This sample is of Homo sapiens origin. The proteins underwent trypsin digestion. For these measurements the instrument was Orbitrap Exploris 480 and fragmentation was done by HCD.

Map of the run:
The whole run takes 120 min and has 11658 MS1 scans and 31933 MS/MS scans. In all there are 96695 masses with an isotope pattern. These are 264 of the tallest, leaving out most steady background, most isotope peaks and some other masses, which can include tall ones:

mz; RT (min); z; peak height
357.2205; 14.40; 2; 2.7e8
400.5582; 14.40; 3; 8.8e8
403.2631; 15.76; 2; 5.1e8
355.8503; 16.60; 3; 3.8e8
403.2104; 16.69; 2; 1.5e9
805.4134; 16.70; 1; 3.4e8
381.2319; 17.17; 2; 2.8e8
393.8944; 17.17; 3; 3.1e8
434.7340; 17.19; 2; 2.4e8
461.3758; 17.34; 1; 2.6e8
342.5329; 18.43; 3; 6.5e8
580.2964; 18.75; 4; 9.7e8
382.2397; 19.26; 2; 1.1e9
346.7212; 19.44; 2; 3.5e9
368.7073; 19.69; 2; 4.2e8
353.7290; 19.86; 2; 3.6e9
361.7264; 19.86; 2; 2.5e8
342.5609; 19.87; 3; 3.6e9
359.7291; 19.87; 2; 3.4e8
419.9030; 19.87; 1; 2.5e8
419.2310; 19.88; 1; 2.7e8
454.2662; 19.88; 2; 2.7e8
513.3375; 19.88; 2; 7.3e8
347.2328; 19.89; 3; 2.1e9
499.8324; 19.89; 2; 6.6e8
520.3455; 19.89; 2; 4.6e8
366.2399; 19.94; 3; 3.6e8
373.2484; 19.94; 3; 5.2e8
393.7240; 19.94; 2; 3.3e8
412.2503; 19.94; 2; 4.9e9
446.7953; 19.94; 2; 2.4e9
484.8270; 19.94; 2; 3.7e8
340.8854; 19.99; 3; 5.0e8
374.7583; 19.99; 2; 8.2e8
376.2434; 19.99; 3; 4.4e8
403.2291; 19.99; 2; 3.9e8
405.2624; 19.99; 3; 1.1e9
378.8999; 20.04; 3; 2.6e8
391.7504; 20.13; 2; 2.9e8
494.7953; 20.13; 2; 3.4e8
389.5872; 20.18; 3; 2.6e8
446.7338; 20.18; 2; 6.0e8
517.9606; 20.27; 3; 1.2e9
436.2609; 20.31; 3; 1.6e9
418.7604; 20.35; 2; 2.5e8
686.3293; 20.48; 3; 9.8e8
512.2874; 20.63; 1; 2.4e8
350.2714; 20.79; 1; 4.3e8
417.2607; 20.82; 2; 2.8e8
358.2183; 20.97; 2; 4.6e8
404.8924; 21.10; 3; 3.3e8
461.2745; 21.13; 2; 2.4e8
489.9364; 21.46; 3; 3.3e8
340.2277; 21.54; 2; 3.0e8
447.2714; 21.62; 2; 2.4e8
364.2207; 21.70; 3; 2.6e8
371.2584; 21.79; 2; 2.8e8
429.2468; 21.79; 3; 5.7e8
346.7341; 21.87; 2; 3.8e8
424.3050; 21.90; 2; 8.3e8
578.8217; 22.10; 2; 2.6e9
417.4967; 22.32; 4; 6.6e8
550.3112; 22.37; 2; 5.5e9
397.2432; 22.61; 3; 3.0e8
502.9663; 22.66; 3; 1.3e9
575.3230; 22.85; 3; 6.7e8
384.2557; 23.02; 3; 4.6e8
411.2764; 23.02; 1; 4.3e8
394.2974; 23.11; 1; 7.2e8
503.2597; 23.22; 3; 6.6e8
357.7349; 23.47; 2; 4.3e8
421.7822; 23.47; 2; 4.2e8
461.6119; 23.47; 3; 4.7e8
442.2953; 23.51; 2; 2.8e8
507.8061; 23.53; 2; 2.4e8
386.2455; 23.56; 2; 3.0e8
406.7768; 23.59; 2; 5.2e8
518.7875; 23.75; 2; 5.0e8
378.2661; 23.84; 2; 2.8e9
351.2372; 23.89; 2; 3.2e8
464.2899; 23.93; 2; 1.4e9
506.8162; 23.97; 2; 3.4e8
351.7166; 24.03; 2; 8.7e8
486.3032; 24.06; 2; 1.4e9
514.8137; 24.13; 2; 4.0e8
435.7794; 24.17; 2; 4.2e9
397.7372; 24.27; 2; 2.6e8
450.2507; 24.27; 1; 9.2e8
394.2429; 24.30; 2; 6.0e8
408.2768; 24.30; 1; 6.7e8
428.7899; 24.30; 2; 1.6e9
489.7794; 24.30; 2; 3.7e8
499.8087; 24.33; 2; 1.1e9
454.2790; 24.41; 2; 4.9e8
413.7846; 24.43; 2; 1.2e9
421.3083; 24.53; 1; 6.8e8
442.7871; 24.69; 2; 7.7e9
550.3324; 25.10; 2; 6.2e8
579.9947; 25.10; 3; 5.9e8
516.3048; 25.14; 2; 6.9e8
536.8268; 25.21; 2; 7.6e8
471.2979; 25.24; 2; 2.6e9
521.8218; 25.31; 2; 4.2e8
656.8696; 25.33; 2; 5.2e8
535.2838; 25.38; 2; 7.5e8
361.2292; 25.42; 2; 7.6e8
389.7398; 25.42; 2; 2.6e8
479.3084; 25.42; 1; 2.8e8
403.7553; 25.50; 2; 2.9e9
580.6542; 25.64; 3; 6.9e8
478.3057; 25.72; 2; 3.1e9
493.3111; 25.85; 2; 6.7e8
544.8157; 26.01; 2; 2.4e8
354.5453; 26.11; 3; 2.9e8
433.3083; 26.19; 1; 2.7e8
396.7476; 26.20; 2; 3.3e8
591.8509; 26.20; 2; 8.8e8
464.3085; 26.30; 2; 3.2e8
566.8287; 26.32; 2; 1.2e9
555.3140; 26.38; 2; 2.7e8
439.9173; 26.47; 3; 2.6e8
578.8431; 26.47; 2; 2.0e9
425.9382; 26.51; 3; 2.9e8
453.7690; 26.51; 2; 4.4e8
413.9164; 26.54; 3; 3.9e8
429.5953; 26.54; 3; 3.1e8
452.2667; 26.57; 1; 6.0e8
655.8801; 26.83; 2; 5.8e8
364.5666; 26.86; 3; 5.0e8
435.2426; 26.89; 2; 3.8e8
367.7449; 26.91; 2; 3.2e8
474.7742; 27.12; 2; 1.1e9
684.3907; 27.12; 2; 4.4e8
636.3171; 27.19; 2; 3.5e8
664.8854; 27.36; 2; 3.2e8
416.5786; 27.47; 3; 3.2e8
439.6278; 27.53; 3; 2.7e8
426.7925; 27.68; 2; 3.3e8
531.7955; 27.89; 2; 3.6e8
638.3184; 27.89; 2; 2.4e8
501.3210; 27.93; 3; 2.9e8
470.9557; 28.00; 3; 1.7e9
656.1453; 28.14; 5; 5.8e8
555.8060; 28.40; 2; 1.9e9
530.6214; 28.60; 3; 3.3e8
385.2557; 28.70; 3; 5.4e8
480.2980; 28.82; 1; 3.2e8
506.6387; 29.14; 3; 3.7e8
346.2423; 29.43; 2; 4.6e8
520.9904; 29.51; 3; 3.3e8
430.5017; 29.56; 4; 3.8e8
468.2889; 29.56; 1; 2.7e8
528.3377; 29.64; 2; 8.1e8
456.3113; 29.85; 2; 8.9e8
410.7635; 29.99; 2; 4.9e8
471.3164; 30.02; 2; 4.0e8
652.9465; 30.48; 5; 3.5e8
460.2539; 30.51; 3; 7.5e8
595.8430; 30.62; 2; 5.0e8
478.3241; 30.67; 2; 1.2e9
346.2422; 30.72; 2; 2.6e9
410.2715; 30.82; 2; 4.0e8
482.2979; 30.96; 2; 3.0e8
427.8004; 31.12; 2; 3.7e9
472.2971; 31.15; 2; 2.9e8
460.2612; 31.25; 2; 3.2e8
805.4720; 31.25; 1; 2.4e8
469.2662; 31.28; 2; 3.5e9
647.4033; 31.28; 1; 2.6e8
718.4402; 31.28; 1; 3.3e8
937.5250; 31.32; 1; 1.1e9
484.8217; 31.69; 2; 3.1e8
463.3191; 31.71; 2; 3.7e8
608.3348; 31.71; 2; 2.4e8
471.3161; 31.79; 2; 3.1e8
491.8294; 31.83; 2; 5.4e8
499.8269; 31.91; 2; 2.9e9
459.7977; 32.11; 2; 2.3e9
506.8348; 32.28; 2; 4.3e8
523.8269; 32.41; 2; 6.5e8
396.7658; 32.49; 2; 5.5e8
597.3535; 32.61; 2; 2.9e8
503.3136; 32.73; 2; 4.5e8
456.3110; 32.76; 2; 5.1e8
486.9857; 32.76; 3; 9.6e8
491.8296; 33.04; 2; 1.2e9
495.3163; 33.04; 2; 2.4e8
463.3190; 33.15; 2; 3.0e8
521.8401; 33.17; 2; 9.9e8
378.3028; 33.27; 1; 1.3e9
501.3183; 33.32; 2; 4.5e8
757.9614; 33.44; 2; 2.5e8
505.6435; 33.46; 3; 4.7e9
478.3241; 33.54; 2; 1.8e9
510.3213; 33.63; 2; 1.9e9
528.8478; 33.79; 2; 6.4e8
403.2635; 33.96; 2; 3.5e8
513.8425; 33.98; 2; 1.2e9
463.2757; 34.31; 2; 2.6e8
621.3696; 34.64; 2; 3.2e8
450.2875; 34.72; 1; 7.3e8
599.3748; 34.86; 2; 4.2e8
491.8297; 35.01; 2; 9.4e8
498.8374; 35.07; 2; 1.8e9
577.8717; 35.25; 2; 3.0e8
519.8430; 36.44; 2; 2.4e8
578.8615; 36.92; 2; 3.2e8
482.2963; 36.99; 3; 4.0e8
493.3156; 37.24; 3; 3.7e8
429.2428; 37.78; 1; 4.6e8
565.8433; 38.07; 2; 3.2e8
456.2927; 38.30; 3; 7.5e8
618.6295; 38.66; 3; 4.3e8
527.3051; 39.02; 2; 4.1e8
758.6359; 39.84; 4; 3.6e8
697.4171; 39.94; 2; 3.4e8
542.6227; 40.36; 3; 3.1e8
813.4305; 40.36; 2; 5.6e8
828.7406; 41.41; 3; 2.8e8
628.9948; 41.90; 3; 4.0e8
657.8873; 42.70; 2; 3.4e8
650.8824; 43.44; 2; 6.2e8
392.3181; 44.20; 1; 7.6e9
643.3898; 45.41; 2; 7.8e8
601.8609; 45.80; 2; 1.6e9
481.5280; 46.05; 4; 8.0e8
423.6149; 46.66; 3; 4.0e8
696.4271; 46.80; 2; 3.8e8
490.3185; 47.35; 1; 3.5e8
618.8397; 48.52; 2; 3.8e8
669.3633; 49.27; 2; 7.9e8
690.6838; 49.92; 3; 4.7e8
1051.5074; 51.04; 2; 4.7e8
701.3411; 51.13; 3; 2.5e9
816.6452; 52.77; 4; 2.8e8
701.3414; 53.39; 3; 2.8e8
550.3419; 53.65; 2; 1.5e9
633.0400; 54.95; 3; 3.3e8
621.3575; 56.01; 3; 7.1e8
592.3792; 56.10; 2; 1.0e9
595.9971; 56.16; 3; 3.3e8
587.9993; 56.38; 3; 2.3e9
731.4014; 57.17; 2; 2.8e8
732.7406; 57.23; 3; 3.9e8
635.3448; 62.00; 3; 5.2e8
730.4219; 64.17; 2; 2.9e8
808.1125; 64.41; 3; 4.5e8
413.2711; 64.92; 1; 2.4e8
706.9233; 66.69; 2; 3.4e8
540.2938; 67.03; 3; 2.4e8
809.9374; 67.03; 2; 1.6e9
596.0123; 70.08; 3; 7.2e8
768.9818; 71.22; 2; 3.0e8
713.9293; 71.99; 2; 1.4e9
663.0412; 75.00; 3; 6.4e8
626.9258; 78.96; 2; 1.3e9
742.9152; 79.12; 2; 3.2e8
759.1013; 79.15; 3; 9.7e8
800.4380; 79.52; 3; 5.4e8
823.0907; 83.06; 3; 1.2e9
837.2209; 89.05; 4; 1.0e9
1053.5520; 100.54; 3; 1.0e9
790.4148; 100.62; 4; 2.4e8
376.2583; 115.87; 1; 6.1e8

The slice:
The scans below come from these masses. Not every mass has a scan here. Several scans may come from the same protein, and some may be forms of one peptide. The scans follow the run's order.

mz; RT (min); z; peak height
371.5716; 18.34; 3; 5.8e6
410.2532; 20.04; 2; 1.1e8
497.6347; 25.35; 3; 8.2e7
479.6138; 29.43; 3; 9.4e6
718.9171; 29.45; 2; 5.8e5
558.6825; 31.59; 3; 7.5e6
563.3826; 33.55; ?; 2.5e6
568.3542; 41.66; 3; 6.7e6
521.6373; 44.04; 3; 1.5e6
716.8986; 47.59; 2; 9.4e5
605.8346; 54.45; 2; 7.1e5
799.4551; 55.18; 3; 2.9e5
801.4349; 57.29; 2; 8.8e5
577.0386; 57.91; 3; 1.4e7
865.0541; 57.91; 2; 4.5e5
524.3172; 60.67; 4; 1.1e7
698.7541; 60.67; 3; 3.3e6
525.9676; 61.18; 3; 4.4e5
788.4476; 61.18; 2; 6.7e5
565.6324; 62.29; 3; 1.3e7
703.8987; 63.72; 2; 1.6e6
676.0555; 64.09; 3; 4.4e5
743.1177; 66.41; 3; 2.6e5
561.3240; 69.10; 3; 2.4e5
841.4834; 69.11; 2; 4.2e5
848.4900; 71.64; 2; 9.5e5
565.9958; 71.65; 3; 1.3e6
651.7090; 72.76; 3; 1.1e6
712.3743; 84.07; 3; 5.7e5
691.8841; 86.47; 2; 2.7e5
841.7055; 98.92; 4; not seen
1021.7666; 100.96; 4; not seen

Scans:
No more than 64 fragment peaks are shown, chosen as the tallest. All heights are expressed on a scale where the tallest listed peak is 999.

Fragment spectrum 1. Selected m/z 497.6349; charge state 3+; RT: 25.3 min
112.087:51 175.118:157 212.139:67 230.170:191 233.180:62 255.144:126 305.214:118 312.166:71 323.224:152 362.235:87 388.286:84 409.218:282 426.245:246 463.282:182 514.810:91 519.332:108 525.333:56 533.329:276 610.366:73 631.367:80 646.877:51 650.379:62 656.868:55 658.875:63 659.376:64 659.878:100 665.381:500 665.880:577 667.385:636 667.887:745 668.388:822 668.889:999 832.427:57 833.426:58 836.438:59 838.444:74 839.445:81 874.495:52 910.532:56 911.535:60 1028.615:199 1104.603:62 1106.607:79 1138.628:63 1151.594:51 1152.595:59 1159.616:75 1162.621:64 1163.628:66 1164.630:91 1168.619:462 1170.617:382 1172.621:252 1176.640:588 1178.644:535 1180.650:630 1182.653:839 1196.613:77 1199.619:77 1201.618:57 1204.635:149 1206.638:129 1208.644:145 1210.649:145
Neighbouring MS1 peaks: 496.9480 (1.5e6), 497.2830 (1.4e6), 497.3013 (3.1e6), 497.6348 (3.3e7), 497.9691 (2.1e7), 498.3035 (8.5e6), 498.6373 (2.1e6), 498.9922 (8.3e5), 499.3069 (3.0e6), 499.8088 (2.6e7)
Identified fragments: y4-17 (409.218), b5^2 (533.329), y4 (426.245), y7 (1028.615), b2 (463.282), y1 (175.118), y2-17 (255.144), whole tag (305.214), y7^2 (514.810), b1 (362.235), b7^2 (610.366), y3-17 (312.166), b8-17^2 (650.379), immonium R-17 (112.087)
Proposed peptide: [TMTpro]-GTP[Oxidation]GK[TMTpro]PGPR
Posterior probability: 40%
Source protein: Collagen alpha-1(V) chain (COL5A1, P20908), if the peptide is right

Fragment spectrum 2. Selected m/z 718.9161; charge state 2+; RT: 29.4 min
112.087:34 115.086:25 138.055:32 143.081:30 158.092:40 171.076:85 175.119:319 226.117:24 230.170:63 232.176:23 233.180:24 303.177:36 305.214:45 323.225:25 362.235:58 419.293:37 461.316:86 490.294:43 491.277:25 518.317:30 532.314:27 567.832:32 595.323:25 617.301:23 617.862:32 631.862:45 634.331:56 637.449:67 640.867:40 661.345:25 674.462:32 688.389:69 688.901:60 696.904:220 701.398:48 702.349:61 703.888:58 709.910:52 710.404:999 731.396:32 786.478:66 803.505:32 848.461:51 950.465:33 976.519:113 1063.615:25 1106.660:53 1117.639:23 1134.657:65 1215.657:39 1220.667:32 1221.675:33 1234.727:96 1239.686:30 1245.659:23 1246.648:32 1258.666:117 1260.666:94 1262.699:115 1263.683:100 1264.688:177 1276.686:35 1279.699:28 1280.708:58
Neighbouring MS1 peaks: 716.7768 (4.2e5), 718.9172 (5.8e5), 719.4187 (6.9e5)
Identified fragments: precursor-17^2 (710.404), y1 (175.119), y8 (976.519), b1 (461.316), b4-17 (786.478), b7 (1134.657), y5 (634.331), a7 (1106.660), precursor-18^2 (709.910), y7 (848.461), b8^2 (631.862), whole tag (305.214), y1-17 (158.092), y2 (303.177), immonium R-17 (112.087), b4 (803.505), b7^2 (567.832), a3 (674.462), b6^2 (532.314), b6 (1063.615), b7-17 (1117.639), y5-17 (617.301)
Proposed peptide: [TMTpro]-RQLTPYAQR
Posterior probability: 98%
Source protein: Apolipoprotein A-IV (APOA4, P06727)

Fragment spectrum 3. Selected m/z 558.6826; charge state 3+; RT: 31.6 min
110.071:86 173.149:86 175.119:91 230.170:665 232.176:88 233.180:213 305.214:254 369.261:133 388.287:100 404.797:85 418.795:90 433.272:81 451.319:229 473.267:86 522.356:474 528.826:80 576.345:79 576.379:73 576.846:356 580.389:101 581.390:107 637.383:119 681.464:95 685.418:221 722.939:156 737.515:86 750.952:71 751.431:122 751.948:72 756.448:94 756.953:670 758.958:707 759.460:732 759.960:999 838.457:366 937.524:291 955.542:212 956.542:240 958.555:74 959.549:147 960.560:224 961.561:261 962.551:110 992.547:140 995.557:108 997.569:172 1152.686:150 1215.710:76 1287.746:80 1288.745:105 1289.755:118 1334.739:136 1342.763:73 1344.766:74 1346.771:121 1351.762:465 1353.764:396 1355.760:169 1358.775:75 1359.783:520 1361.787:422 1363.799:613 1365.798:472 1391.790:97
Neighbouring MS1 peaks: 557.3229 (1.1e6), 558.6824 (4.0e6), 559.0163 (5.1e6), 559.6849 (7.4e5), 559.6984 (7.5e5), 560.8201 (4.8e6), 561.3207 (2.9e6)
Identified fragments: y2 (522.356), y5 (838.457), b5^2 (576.846), y6 (937.524), whole tag (305.214), y1 (451.319), b5 (1152.686), b1^2 (369.261), y4 (751.431), y3 (637.383), b2^2 (418.795), b1 (737.515)
Proposed peptide: [TMTpro]-K[TMTpro]VSNDAK[TMTpro]
Posterior probability: 99%
Source protein: Protein disulfide-isomerase A4 (PDIA4, P13667)

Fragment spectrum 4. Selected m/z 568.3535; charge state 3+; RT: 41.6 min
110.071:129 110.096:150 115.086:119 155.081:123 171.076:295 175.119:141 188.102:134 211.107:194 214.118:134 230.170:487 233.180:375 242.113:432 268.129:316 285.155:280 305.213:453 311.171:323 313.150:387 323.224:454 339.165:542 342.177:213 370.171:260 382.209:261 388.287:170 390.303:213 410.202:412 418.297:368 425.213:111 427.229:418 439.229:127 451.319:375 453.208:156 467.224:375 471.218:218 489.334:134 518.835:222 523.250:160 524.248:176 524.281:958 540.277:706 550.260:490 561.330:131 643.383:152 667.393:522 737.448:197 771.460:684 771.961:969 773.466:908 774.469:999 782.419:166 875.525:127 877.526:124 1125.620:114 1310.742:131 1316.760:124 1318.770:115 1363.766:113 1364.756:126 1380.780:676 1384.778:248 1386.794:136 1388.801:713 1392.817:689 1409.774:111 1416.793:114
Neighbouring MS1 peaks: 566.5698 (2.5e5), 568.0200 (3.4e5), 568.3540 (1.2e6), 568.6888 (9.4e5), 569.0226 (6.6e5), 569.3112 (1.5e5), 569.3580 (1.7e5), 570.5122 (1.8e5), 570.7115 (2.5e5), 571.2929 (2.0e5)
Identified fragments: y3 (667.393), whole tag (305.213), y1 (451.319), b1 (418.297), b4^2 (518.835), a1 (390.303), y4 (782.419), y6^2 (643.383), b2 (489.334)
Proposed peptide: [TMTpro]-LAK[TMTpro]DSEK[TMTpro]
Posterior probability: 90%
Source protein: Apolipoprotein A-IV (APOA4, P06727)

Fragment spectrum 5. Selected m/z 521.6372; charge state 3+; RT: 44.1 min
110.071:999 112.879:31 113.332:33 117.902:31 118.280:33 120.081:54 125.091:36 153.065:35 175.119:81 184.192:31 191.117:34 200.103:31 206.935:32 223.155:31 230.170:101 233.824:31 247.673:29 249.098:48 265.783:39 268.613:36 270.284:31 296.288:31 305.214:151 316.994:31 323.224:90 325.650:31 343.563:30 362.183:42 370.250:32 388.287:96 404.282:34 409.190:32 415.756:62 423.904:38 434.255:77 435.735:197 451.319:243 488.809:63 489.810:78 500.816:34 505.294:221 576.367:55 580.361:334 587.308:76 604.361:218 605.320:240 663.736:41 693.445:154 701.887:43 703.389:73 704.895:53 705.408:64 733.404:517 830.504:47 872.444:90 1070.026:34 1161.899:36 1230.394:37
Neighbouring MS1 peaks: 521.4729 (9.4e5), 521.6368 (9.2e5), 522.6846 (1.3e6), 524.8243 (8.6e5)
Identified fragments: immonium H (110.071), b4 (733.404), y2 (580.361), y1 (451.319), b2 (505.294), b3 (604.361), b5^2 (435.735), y3 (693.445), whole tag (305.214), b1 (434.255), a4 (705.408), y4^2 (415.756), a3 (576.367), y4 (830.504)
Proposed peptide: [TMTpro]-EAVEHLQ[Deamidated]K[TMTpro]
Posterior probability: 99%
Source protein: Apolipoprotein A-IV (APOA4, P06727)

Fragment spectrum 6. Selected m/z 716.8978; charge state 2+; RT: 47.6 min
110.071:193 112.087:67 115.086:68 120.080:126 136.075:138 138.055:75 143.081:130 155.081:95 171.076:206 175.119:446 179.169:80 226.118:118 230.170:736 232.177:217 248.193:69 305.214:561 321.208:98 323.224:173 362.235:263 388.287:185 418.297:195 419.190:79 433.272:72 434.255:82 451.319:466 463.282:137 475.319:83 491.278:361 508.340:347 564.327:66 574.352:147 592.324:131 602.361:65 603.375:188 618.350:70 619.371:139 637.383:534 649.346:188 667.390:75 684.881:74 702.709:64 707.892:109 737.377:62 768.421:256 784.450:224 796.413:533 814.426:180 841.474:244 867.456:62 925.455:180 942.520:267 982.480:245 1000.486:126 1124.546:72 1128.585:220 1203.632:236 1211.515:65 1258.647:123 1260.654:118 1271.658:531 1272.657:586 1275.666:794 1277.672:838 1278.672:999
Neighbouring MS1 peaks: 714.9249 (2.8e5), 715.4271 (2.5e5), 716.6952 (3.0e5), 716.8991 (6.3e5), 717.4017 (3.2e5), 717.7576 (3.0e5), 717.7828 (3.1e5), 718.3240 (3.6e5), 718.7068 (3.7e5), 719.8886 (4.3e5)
Identified fragments: whole tag (305.214), y3 (637.383), b5 (796.413), y1 (451.319), b2 (491.278), y2 (508.340), y6 (942.520), b1 (362.235), a5 (768.421), b7 (982.480), y5 (841.474), y4 (784.450), b4 (649.346), b6 (925.455), y3-18 (619.371), a2 (463.282), b3 (592.324), immonium F (120.080), precursor-18^2 (707.892), a3 (564.327)
Proposed peptide: [TMTpro]-GETGFQ[Deamidated]GK[TMTpro]
Posterior probability: 99%
Source protein: Collagen alpha-1(V) chain (COL5A1, P20908) (or a close relative)

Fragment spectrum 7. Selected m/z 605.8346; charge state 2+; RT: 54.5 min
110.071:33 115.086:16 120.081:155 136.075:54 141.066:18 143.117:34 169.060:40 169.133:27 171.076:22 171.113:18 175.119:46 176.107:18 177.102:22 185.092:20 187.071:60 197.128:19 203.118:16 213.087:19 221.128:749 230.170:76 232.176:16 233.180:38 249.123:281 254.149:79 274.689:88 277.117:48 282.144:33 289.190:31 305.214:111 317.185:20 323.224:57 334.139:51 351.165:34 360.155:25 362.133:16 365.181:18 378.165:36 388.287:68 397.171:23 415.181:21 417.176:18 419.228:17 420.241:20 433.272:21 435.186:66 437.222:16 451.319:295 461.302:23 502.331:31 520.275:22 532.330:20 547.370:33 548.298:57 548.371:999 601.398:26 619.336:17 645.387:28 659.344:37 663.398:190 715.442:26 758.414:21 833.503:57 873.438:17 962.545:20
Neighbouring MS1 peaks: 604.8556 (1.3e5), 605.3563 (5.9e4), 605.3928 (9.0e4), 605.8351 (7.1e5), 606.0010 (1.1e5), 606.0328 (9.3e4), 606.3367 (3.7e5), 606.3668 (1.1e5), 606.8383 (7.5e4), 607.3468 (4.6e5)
Identified fragments: y2 (548.371), a2 (221.128), y1 (451.319), b2 (249.123), y3 (663.398), immonium F (120.081), whole tag (305.214), b4 (435.186), internal-EG (187.071), y5 (833.503), internal-FEG (334.139), internal-FE (277.117), internal-EG-18 (169.060), b3 (378.165), internal-GI-28 (143.117), y3-18 (645.387), b3-18 (360.155), internal-EGID (415.181), internal-DP-28 (185.092), y6 (962.545), internal-DP (213.087), b4-18 (417.176), internal-GI (171.113)
Proposed peptide: TFEGIDPK[TMTpro]
Posterior probability: 99%
Source protein: Rab GDP dissociation inhibitor beta (GDI2, P50395)

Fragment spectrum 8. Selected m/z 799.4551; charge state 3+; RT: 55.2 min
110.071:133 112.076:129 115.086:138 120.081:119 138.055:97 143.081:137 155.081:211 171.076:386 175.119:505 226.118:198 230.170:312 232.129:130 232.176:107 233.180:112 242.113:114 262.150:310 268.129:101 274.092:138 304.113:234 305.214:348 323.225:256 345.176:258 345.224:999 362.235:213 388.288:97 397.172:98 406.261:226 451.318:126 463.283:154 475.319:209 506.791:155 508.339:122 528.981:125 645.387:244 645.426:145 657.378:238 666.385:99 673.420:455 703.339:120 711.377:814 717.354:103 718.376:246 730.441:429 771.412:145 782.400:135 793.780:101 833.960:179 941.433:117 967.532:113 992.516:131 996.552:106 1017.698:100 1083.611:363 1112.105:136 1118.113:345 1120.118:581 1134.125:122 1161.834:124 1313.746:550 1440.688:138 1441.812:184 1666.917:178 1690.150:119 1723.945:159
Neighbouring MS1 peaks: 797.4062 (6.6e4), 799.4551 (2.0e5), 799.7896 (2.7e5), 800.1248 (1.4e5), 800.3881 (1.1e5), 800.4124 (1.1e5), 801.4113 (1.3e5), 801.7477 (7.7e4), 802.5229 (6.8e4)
Identified fragments: y3 (345.224), y7 (711.377), y10 (1313.746), y1 (175.119), b4 (673.420), b5 (730.441), internal-P[Oxidation]G (171.076), b9 (1083.611), whole tag (305.214), y10^2 (657.378), b1 (406.261), internal-GP (155.081), internal-PQ (226.118), y12 (1441.812), y14^2 (833.960), y14 (1666.917), y15 (1723.945), b2 (463.283), a4 (645.426), internal-P[Oxidation]G-28 (143.081), internal-GAP[Oxidation] (242.113), precursor-17^3 (793.780)
Proposed peptide: [TMTpro]-TGPIGPQGAP[Oxidation]GK[TMTpro]PGPDGLR
Posterior probability: 70%
Source protein: Collagen alpha-1(V) chain (COL5A1, P20908), if the peptide is right

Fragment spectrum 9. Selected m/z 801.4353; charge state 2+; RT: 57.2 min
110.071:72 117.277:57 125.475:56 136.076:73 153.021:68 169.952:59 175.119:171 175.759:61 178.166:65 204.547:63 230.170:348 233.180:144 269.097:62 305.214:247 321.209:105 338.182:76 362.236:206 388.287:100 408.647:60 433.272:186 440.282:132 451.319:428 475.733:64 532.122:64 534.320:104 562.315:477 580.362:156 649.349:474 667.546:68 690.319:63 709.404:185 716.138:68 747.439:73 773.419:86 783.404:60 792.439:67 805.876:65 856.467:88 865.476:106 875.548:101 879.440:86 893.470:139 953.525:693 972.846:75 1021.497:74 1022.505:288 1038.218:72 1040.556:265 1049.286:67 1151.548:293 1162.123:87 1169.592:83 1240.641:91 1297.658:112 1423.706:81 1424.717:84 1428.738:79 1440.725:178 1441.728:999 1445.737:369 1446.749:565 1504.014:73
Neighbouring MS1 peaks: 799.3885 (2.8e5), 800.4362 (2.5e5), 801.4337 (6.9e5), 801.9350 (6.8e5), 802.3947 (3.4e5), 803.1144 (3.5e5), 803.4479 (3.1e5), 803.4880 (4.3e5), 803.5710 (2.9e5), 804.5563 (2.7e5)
Identified fragments: y5 (953.525), b3 (562.315), b4 (649.349), y1 (451.319), b8 (1151.548), b7 (1022.505), y6 (1040.556), whole tag (305.214), b1 (362.236), b2 (433.272), y3 (709.404), y2 (580.362), b6 (893.470), a6 (865.476), a3 (534.320), y8 (1240.641), y4 (856.467), y7 (1169.592)
Proposed peptide: [TMTpro]-GAESPFEEK[TMTpro]
Posterior probability: 99%
Source protein: Microtubule-associated protein 1B (MAP1B, P46821)

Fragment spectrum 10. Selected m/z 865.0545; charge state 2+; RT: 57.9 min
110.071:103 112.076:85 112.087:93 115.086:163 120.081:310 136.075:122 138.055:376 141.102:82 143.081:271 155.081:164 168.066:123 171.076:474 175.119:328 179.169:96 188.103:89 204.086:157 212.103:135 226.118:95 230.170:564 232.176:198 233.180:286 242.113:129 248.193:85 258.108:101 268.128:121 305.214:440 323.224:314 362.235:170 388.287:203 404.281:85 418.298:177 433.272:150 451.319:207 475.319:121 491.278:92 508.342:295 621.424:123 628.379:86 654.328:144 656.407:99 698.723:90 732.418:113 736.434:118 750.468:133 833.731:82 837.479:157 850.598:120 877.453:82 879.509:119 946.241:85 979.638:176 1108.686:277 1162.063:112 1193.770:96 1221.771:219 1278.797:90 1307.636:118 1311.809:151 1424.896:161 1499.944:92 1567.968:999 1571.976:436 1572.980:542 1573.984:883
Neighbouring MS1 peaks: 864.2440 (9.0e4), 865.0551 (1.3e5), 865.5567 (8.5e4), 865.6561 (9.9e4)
Identified fragments: whole tag (305.214), y2 (508.342), b4 (1108.686), b5 (1221.771), y1 (451.319), b1 (418.298), b3 (979.638), y6 (1311.809), y4 (750.468), y3 (621.424), b2 (850.598), y5 (879.509), y6^2 (656.407), a5 (1193.770), b6 (1278.797)
Proposed peptide: [TMTpro]-LK[TMTpro]EEIGK[TMTpro]
Posterior probability: 98%
Source protein: Apolipoprotein A-IV (APOA4, P06727) (or a close relative)

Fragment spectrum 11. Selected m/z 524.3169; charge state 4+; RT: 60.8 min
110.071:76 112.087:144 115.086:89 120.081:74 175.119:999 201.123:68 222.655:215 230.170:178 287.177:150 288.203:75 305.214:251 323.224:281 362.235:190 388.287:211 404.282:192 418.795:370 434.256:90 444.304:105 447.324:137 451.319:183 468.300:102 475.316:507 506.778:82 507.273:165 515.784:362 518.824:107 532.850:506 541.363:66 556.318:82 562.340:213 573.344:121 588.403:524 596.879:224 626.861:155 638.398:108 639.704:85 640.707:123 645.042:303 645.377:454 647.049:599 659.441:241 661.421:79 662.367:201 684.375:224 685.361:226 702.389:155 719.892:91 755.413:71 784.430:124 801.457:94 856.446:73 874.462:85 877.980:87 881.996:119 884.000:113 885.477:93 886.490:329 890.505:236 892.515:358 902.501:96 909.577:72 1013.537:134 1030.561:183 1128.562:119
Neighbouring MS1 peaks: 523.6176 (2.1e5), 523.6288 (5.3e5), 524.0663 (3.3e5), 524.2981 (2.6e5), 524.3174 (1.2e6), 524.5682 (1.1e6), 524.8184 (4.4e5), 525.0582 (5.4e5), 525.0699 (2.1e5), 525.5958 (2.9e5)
Identified fragments: y1 (175.119), b4^2 (532.850), b2^2 (418.795), y8^2 (515.784), whole tag (305.214), y5-17 (685.361), y5-18 (684.375), b5^2 (596.879), y3^2 (222.655), b1 (404.282), y8 (1030.561), y8-17^2 (507.273), y5 (702.389), y4^2 (287.177), immonium R-17 (112.087), y8-17 (1013.537), y6-17 (784.430), y4 (573.344), y9-17 (1128.562), b6-18^2 (638.398), y3 (444.304), y7 (902.501), y6 (801.457), y7-17 (885.477), y8-18^2 (506.778), y4-17 (556.318), internal-K[TMTpro]ID (661.421), internal-TV (201.123)
Proposed peptide: [TMTpro]-VK[TMTpro]IDQTVEELRR
Posterior probability: 99%
Source protein: Apolipoprotein A-IV (APOA4, P06727)

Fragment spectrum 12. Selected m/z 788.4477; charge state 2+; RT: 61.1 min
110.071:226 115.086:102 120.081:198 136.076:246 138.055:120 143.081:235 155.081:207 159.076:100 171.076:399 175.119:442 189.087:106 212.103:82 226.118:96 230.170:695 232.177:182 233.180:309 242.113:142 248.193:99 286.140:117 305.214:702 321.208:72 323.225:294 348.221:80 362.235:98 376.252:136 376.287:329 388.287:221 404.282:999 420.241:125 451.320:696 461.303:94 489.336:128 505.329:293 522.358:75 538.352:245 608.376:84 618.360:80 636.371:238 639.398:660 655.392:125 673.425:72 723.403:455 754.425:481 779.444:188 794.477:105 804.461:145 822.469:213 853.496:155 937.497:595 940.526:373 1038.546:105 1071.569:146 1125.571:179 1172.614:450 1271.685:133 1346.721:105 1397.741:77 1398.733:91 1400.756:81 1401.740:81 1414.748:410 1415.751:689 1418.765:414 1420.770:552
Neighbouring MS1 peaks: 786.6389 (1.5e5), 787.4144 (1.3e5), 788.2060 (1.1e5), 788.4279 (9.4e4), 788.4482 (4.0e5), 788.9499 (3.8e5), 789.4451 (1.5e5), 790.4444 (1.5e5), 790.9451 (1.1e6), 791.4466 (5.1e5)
Identified fragments: b1 (404.282), whole tag (305.214), y1 (451.320), y3 (639.398), b6 (937.497), y4 (754.425), b4 (723.403), y8 (1172.614), internal-TS-18 (171.076), y6 (940.526), a1 (376.287), b2 (505.329), y2 (538.352), b3 (636.371), b5 (822.469), precursor-18^2 (779.444), b8 (1125.571), y5 (853.496), y7 (1071.569), b5-18 (804.461), internal-TS (189.087), b7 (1038.546), a5 (794.477), a3 (608.376), b3-18 (618.360)
Proposed peptide: [TMTpro]-VTMSVDTSK[TMTpro]
Posterior probability: 99%
Source protein: Immunoglobulin heavy variable 4-28 (IGHV4-28, A0A0C4DH34)

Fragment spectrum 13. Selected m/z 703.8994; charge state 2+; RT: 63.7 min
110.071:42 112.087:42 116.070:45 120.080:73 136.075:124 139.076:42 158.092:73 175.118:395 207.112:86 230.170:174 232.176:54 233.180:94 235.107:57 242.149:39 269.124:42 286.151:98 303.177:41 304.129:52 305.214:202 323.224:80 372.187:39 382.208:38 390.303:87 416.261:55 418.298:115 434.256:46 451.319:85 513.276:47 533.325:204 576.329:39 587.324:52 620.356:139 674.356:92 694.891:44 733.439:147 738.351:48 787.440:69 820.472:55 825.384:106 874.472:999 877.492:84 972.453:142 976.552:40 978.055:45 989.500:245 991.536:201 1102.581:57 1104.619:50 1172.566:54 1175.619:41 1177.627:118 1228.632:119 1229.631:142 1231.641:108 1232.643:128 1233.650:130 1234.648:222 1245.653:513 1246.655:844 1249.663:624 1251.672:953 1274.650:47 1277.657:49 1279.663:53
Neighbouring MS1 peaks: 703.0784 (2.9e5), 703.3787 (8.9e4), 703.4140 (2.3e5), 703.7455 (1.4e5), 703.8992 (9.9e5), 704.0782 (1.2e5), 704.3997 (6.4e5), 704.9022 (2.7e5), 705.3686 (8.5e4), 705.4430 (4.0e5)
Identified fragments: y8 (874.472), y1 (175.118), y9 (989.500), b2 (533.325), whole tag (305.214), b7 (991.536), b4 (733.439), b3 (620.356), b1 (418.298), y2-17 (286.151), y6 (674.356), a1 (390.303), b6 (877.492), y1-17 (158.092), y7 (787.440), y3 (416.261), b5 (820.472), y5 (587.324), b8 (1104.619), y4-17 (513.276), precursor-18^2 (694.891), immonium R-17 (112.087), y2 (303.177), internal-ISGN (372.187)
Proposed peptide: [TMTpro]-LDSISGNLQR
Posterior probability: 99%
Source protein: EMILIN-2 (EMILIN2, Q9BXX0)

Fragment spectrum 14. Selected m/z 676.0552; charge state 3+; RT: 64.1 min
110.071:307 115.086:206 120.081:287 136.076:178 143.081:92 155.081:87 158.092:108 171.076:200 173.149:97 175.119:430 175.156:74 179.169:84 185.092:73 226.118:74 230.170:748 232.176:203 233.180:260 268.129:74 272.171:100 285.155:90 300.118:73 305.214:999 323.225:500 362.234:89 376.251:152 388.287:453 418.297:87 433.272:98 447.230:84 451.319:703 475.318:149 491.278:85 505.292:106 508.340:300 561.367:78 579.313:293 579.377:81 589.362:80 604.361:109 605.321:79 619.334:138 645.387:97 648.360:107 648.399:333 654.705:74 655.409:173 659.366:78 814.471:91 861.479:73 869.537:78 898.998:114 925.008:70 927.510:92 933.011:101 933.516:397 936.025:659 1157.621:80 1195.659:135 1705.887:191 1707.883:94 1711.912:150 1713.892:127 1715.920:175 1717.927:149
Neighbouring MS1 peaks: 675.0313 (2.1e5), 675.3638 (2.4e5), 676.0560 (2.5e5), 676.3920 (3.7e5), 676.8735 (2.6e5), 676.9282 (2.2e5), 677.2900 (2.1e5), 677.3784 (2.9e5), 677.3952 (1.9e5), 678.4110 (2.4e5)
Identified fragments: whole tag (305.214), y1 (451.319), y2 (508.340), b9^2 (579.313), immonium F (120.081), y3 (655.409), b1 (376.251), y9 (1195.659), b3 (604.361), b2 (505.292), b5-17 (814.471), b9 (1157.621), y5 (869.537)
Proposed peptide: [TMTpro]-AQ[Deamidated]VARPGGDTIFGK[TMTpro]
Posterior probability: 99%
Source protein: Adenosine 5'-monophosphoramidase HINT1 (HINT1, P49773)

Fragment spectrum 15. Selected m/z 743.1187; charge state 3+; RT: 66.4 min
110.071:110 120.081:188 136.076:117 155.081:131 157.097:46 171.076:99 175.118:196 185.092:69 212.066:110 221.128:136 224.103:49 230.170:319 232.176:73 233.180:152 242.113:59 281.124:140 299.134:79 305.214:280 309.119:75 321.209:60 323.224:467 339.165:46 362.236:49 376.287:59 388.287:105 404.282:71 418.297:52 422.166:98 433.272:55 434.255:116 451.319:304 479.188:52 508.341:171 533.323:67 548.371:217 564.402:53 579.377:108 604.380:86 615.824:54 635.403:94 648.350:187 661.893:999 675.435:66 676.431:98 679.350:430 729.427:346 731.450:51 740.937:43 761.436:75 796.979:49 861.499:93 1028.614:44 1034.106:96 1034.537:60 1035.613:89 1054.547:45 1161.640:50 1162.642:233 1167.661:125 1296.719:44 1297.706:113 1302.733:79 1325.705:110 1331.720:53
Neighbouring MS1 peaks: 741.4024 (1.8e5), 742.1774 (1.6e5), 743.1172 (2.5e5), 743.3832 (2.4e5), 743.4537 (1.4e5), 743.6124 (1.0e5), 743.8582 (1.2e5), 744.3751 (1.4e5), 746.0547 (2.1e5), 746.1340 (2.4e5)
Identified fragments: y1 (451.319), whole tag (305.214), y2 (548.371), y3 (635.403), b5 (861.499), b1 (404.282), a1 (376.287), b9^2 (796.979)
Proposed peptide: [TMTpro]-VQSLEGEK[TMTpro]LSPK[TMTpro]
Posterior probability: 90%
Source protein: Microtubule-associated protein 1B (MAP1B, P46821)

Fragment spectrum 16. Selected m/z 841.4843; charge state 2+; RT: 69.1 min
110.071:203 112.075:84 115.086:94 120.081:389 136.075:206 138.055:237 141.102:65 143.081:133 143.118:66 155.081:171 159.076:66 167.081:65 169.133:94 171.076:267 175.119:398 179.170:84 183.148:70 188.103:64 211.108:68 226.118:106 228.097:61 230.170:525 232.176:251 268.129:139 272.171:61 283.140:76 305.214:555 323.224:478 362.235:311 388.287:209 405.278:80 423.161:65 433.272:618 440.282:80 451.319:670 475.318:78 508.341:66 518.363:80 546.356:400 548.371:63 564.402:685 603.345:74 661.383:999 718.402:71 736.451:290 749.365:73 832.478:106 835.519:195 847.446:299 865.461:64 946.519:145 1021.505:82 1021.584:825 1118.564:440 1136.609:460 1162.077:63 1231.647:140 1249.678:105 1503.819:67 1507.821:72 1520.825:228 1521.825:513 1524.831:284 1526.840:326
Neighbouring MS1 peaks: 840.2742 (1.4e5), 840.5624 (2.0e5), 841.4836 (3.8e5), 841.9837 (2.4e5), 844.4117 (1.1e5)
Identified fragments: b4 (661.383), y7 (1021.584), y2 (564.402), y1 (451.319), b2 (433.272), whole tag (305.214), y8 (1136.609), b9 (1118.564), b3 (546.356), b1 (362.235), b6 (847.446), y4 (736.451), y5 (835.519), b7 (946.519), b10 (1231.647), precursor-18^2 (832.478), a2 (405.278), a3 (518.363), b5 (718.402)
Proposed peptide: [TMTpro]-GAIN[Deamidated]GEVGDLK[TMTpro]
Posterior probability: 99%
Source protein: EMILIN-2 (EMILIN2, Q9BXX0)

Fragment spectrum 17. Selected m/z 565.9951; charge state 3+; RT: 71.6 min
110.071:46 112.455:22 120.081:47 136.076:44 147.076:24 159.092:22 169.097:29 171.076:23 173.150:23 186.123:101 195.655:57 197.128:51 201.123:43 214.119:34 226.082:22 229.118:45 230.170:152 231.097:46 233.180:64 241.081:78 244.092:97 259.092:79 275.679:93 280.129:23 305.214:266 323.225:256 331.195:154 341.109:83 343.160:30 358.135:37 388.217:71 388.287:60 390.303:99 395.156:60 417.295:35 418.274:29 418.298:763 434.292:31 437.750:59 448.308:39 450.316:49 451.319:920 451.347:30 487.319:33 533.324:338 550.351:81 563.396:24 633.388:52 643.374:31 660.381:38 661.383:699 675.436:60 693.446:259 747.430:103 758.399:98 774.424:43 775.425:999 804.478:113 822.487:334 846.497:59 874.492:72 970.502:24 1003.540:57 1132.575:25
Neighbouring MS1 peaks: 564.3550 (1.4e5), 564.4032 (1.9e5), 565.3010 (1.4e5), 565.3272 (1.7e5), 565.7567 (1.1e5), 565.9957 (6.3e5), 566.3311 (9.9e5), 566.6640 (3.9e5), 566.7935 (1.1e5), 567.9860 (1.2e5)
Identified fragments: b4 (775.425), y1 (451.319), b1 (418.298), b3 (661.383), b2 (533.324), y4 (822.487), whole tag (305.214), y3 (693.446), y4-18 (804.478), a4 (747.430), internal-NV-28 (186.123), a1 (390.303), b4-17 (758.399), internal-DQ (244.092), internal-EE (259.092), internal-EE-18 (241.081), b5 (874.492), y3-18 (675.436), a5 (846.497), b6 (1003.540), a3 (633.388), internal-EE-28 (231.097), internal-VE (229.118), internal-VE-28 (201.123), internal-DQN (358.135), internal-NV (214.119), y1-17 (434.292), b3-18 (643.374), internal-NVE (343.160), b7 (1132.575)
Proposed peptide: [TMTpro]-IDQNVEELK[TMTpro]
Posterior probability: 99%
Source protein: Apolipoprotein A-IV (APOA4, P06727)

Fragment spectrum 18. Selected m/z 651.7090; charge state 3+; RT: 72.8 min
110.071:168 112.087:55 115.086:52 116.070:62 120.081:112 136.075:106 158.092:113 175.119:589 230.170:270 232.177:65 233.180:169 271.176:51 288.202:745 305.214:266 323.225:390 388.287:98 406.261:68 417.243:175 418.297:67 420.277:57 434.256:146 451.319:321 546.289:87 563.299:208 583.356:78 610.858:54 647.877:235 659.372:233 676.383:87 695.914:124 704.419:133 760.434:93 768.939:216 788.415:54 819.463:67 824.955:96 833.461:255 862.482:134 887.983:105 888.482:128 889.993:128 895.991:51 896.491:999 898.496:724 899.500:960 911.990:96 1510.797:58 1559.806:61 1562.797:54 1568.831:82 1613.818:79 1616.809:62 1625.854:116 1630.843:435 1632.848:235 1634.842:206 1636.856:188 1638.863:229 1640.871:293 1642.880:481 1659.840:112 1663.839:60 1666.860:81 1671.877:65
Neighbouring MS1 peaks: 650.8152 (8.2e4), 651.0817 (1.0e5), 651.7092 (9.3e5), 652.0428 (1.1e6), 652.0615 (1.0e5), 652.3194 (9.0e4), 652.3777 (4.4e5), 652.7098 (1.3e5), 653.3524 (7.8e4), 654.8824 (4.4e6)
Identified fragments: y2 (288.202), y1 (175.119), whole tag (305.214), b9^2 (833.461), b6^2 (647.877), y5 (659.372), b8^2 (768.939), b2 (563.299), y3 (417.243), b1 (434.256), b7^2 (704.419), y9^2 (695.914), y1-17 (158.092), b9-17^2 (824.955), y10^2 (760.434), y4 (546.289), b3 (676.383), b5^2 (583.356), a1 (406.261), immonium R-17 (112.087), y7^2 (610.858), y6 (788.415), y2-17 (271.176)
Proposed peptide: [TMTpro]-EEIGK[TMTpro]ELEELR
Posterior probability: 99%
Source protein: Apolipoprotein A-IV (APOA4, P06727)

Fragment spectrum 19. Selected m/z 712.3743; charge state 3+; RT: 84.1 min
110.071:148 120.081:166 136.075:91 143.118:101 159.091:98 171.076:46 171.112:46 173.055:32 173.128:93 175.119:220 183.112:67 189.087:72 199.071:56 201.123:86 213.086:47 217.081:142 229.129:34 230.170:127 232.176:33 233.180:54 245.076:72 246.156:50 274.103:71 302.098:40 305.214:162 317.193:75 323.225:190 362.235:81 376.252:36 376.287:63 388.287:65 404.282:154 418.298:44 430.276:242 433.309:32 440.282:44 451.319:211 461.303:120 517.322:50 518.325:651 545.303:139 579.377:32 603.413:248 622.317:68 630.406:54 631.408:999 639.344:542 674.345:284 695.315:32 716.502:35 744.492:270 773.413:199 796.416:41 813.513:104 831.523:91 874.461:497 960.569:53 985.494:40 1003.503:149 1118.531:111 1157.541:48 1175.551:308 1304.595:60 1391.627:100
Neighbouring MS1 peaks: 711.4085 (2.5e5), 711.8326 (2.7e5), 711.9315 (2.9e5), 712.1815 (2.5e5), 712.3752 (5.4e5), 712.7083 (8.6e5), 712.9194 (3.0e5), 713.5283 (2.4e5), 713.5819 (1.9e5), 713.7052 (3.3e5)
Identified fragments: b4 (631.408), b3 (518.325), y8 (874.461), y11 (1175.551), y6 (674.345), b5 (744.492), a4 (603.413), y4 (430.276), y1 (175.119), y7 (773.413), whole tag (305.214), y9 (1003.503), internal-SE (217.081), y5 (545.303), b2 (461.303), y10 (1118.531), b6-18 (813.513), internal-GI-28 (143.118), y13 (1391.627), internal-IS-28 (173.128), b6 (831.523), internal-IS (201.123), b1 (362.235), y3 (317.193), internal-N[Deamidated]E (245.076), internal-SE-28 (189.087), internal-SEG (274.103), internal-IS-18 (183.112), y12 (1304.595), internal-SE-18 (199.071), b7 (960.569), y2 (246.156), y11-18 (1157.541), internal-GI (171.112), internal-EGN[Deamidated] (302.098), y9-18 (985.494), a5 (716.502), y2-17 (229.129), internal-GN[Deamidated] (173.055), a2 (433.309)
Proposed peptide: [TMTpro]-GVGIISEGN[Deamidated]ETVEDIAAR
Posterior probability: 99%
Source protein: Sodium/potassium-transporting ATPase subunit alpha-1 (ATP1A1, P05023) (or a close relative)

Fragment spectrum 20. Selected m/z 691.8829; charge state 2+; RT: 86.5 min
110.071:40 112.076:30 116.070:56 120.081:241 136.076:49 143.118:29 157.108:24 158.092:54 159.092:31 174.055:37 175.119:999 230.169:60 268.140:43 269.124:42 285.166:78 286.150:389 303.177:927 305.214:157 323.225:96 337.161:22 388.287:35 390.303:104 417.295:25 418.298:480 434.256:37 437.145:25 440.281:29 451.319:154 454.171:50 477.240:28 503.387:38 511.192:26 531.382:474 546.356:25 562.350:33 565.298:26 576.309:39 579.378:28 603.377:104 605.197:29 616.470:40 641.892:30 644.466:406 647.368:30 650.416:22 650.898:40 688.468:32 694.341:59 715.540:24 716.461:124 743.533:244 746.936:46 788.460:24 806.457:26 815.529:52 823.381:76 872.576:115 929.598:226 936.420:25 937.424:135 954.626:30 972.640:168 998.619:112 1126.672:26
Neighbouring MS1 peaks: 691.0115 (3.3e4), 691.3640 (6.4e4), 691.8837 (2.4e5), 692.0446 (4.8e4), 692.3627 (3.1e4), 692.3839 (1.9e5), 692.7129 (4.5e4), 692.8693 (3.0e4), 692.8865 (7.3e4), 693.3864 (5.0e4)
Identified fragments: y1 (175.119), y2 (303.177), b1 (418.298), b2 (531.382), b3 (644.466), y2-17 (286.150), b4 (743.533), b6 (929.598), whole tag (305.214), b5 (872.576), a1 (390.303), y2-18 (285.166), y1-17 (158.092), y3 (454.171), a3 (616.470), a2 (503.387), y4 (511.192), y3-17 (437.145), y1-18 (157.108), a4 (715.540)
Proposed peptide: [TMTpro]-LIIVEGC[Trioxidation]QR
Posterior probability: 90%
Source protein: Sodium/potassium-transporting ATPase subunit alpha-1 (ATP1A1, P05023) (or a close relative)

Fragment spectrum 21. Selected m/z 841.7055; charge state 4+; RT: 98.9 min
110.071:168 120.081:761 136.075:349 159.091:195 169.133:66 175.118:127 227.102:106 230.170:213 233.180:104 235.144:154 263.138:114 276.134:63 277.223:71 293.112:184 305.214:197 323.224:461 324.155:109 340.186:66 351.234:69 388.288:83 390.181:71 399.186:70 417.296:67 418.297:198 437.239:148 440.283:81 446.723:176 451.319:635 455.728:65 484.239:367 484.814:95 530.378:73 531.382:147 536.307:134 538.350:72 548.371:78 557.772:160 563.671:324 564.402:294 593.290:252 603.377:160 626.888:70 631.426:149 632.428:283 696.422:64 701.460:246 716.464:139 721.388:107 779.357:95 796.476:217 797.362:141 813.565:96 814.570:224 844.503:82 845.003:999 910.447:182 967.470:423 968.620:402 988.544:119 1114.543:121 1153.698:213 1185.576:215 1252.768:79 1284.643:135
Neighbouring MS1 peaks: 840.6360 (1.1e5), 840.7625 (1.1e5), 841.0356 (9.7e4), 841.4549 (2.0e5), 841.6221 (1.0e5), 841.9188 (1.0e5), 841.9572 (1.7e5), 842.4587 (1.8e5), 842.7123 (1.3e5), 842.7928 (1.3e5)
Identified fragments: y13^2 (845.003), immonium F (120.081), y1 (451.319), b6 (967.470), y6 (968.620), immonium Y (136.075), y13^3 (563.671), y2 (564.402), y3 (701.460), y12^2 (796.476), b8 (1185.576), y8 (1153.698), whole tag (305.214), internal-YE (293.112), b5 (910.447), immonium H (110.071), internal-VY-28 (235.144), internal-PPEL (437.239), b4 (797.362), b9 (1284.643), internal-PPELV (536.307), b7 (1114.543), internal-VY (263.138), internal-PPE (324.155), internal-PE (227.102), y6^2 (484.814), b4-18 (779.357), y9 (1252.768), y9^2 (626.888), y3^2 (351.234), internal-PEL (340.186), internal-GFA (276.134)
Proposed peptide: [TMTpro]-DM[Oxidation]ETIGFAVYEVPPELVGQPAVHLK[TMTpro]
Posterior probability: 99%
Source protein: Calpain-1 catalytic subunit (CAPN1, P07384)

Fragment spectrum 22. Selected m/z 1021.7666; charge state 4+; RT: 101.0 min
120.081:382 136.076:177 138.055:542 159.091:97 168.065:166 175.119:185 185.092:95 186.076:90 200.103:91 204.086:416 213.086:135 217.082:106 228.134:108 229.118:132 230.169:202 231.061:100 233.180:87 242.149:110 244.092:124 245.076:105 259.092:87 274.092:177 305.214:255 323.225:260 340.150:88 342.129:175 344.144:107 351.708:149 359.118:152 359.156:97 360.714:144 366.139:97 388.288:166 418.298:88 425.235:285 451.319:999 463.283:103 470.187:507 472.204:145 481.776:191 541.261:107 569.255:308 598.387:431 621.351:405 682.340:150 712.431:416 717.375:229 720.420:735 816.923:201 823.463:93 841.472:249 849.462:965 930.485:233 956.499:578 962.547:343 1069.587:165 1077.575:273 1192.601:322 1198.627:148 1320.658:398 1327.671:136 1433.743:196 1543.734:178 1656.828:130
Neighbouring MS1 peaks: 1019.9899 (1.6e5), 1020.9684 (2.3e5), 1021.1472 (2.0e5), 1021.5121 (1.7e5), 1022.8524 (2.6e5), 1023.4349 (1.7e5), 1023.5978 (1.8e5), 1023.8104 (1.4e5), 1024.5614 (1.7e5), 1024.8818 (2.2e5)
Identified fragments: y1 (451.319), b6 (849.462), b5 (720.420), y5 (956.499), internal-PDEQ (470.187), y2 (598.387), y3 (712.431), b4 (621.351), b10 (1320.658), immonium F (120.081), b7 (962.547), b9 (1192.601), internal-PDEQV (569.255), b8 (1077.575), whole tag (305.214), y4 (841.472), b11 (1433.743), y10 (1543.734), internal-PDE (342.129), y6 (1069.587), internal-DDQ (359.118), internal-PDEQVL (682.340), y7 (1198.627), internal-LDDQ (472.204), y8 (1327.671), internal-PD (213.086), internal-VE (229.118), y11 (1656.828), internal-DQ (244.092), internal-QI (242.149), internal-NL (228.134), internal-LDD (344.144), internal-SE (217.082), internal-DE (245.076), b2 (463.283), internal-DD (231.061), internal-PD-28 (185.092), y4-18 (823.463), internal-QA (200.103), internal-EE (259.092)
Proposed peptide: [TMTpro]-SAGTVELDDQIQANLPDEQVLSEEEIDENFK[TMTpro]
Posterior probability: 99%
Source protein: Calpain-1 catalytic subunit (CAPN1, P07384)

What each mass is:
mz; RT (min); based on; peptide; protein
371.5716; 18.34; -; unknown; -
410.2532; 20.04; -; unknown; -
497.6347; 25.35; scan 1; [TMTpro]-GTP[Oxidation]GK[TMTpro]PGPR (only a guess); COL5A1, if the peptide is right
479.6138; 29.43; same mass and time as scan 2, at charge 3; [TMTpro]-RQLTPYAQR; APOA4
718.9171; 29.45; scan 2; [TMTpro]-RQLTPYAQR; APOA4
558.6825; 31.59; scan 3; [TMTpro]-K[TMTpro]VSNDAK[TMTpro]; PDIA4
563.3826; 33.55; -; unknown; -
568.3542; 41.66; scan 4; [TMTpro]-LAK[TMTpro]DSEK[TMTpro]; APOA4
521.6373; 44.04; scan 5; [TMTpro]-EAVEHLQ[Deamidated]K[TMTpro]; APOA4
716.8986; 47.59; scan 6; [TMTpro]-GETGFQ[Deamidated]GK[TMTpro]; COL5A1 (or a close relative)
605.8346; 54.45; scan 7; TFEGIDPK[TMTpro]; GDI2
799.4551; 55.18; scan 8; [TMTpro]-TGPIGPQGAP[Oxidation]GK[TMTpro]PGPDGLR (uncertain); COL5A1, if the peptide is right
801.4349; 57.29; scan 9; [TMTpro]-GAESPFEEK[TMTpro]; MAP1B
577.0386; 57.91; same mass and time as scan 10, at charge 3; [TMTpro]-LK[TMTpro]EEIGK[TMTpro]; APOA4 (or a close relative)
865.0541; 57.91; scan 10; [TMTpro]-LK[TMTpro]EEIGK[TMTpro]; APOA4 (or a close relative)
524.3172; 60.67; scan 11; [TMTpro]-VK[TMTpro]IDQTVEELRR; APOA4
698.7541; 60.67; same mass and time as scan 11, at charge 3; [TMTpro]-VK[TMTpro]IDQTVEELRR; APOA4
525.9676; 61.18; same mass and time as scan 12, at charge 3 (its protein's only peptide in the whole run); [TMTpro]-VTMSVDTSK[TMTpro]; IGHV4-28 (rests on one peptide)
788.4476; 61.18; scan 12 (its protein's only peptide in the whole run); [TMTpro]-VTMSVDTSK[TMTpro]; IGHV4-28 (rests on one peptide)
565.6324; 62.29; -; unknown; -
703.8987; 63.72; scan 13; [TMTpro]-LDSISGNLQR; EMILIN2
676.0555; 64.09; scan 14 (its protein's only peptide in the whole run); [TMTpro]-AQ[Deamidated]VARPGGDTIFGK[TMTpro]; HINT1 (rests on one peptide)
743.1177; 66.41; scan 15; [TMTpro]-VQSLEGEK[TMTpro]LSPK[TMTpro]; MAP1B
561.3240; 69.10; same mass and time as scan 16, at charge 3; [TMTpro]-GAIN[Deamidated]GEVGDLK[TMTpro]; EMILIN2
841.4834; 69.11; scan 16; [TMTpro]-GAIN[Deamidated]GEVGDLK[TMTpro]; EMILIN2
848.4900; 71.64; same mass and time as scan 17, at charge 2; [TMTpro]-IDQNVEELK[TMTpro]; APOA4
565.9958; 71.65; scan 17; [TMTpro]-IDQNVEELK[TMTpro]; APOA4
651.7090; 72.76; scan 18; [TMTpro]-EEIGK[TMTpro]ELEELR; APOA4
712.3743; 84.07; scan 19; [TMTpro]-GVGIISEGN[Deamidated]ETVEDIAAR; ATP1A1 (or a close relative)
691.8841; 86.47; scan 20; [TMTpro]-LIIVEGC[Trioxidation]QR; ATP1A1 (or a close relative)
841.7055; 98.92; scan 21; [TMTpro]-DM[Oxidation]ETIGFAVYEVPPELVGQPAVHLK[TMTpro]; CAPN1
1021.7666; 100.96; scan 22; [TMTpro]-SAGTVELDDQIQANLPDEQVLSEEEIDENFK[TMTpro]; CAPN1

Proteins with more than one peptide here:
- Scans 2, 4, 5, 10, 11, 17 and 18: 7 peptides of Apolipoprotein A-IV (APOA4, P06727). These scans cover residues 44-51, 91-110, 155-163, 190-198 and 210-221 of its 396 residues. 1 of the peptides could also come from a close relative.
- Scans 9 and 15: 2 peptides of Microtubule-associated protein 1B (MAP1B, P46821). These scans cover residues 1424-1432 and 1770-1781 of its 2468 residues.
- Scans 13 and 16: 2 peptides of EMILIN-2 (EMILIN2, Q9BXX0). These scans cover residues 477-487 and 716-725 of its 1053 residues.
- Scans 19 and 20: 2 peptides of Sodium/potassium-transporting ATPase subunit alpha-1 (ATP1A1, P05023). These scans cover residues 630-647 and 699-707 of its 1023 residues. Each could also come from a close relative.
- Scans 21 and 22: 2 peptides of Calpain-1 catalytic subunit (CAPN1, P07384). These scans cover residues 437-461 and 518-548 of its 714 residues.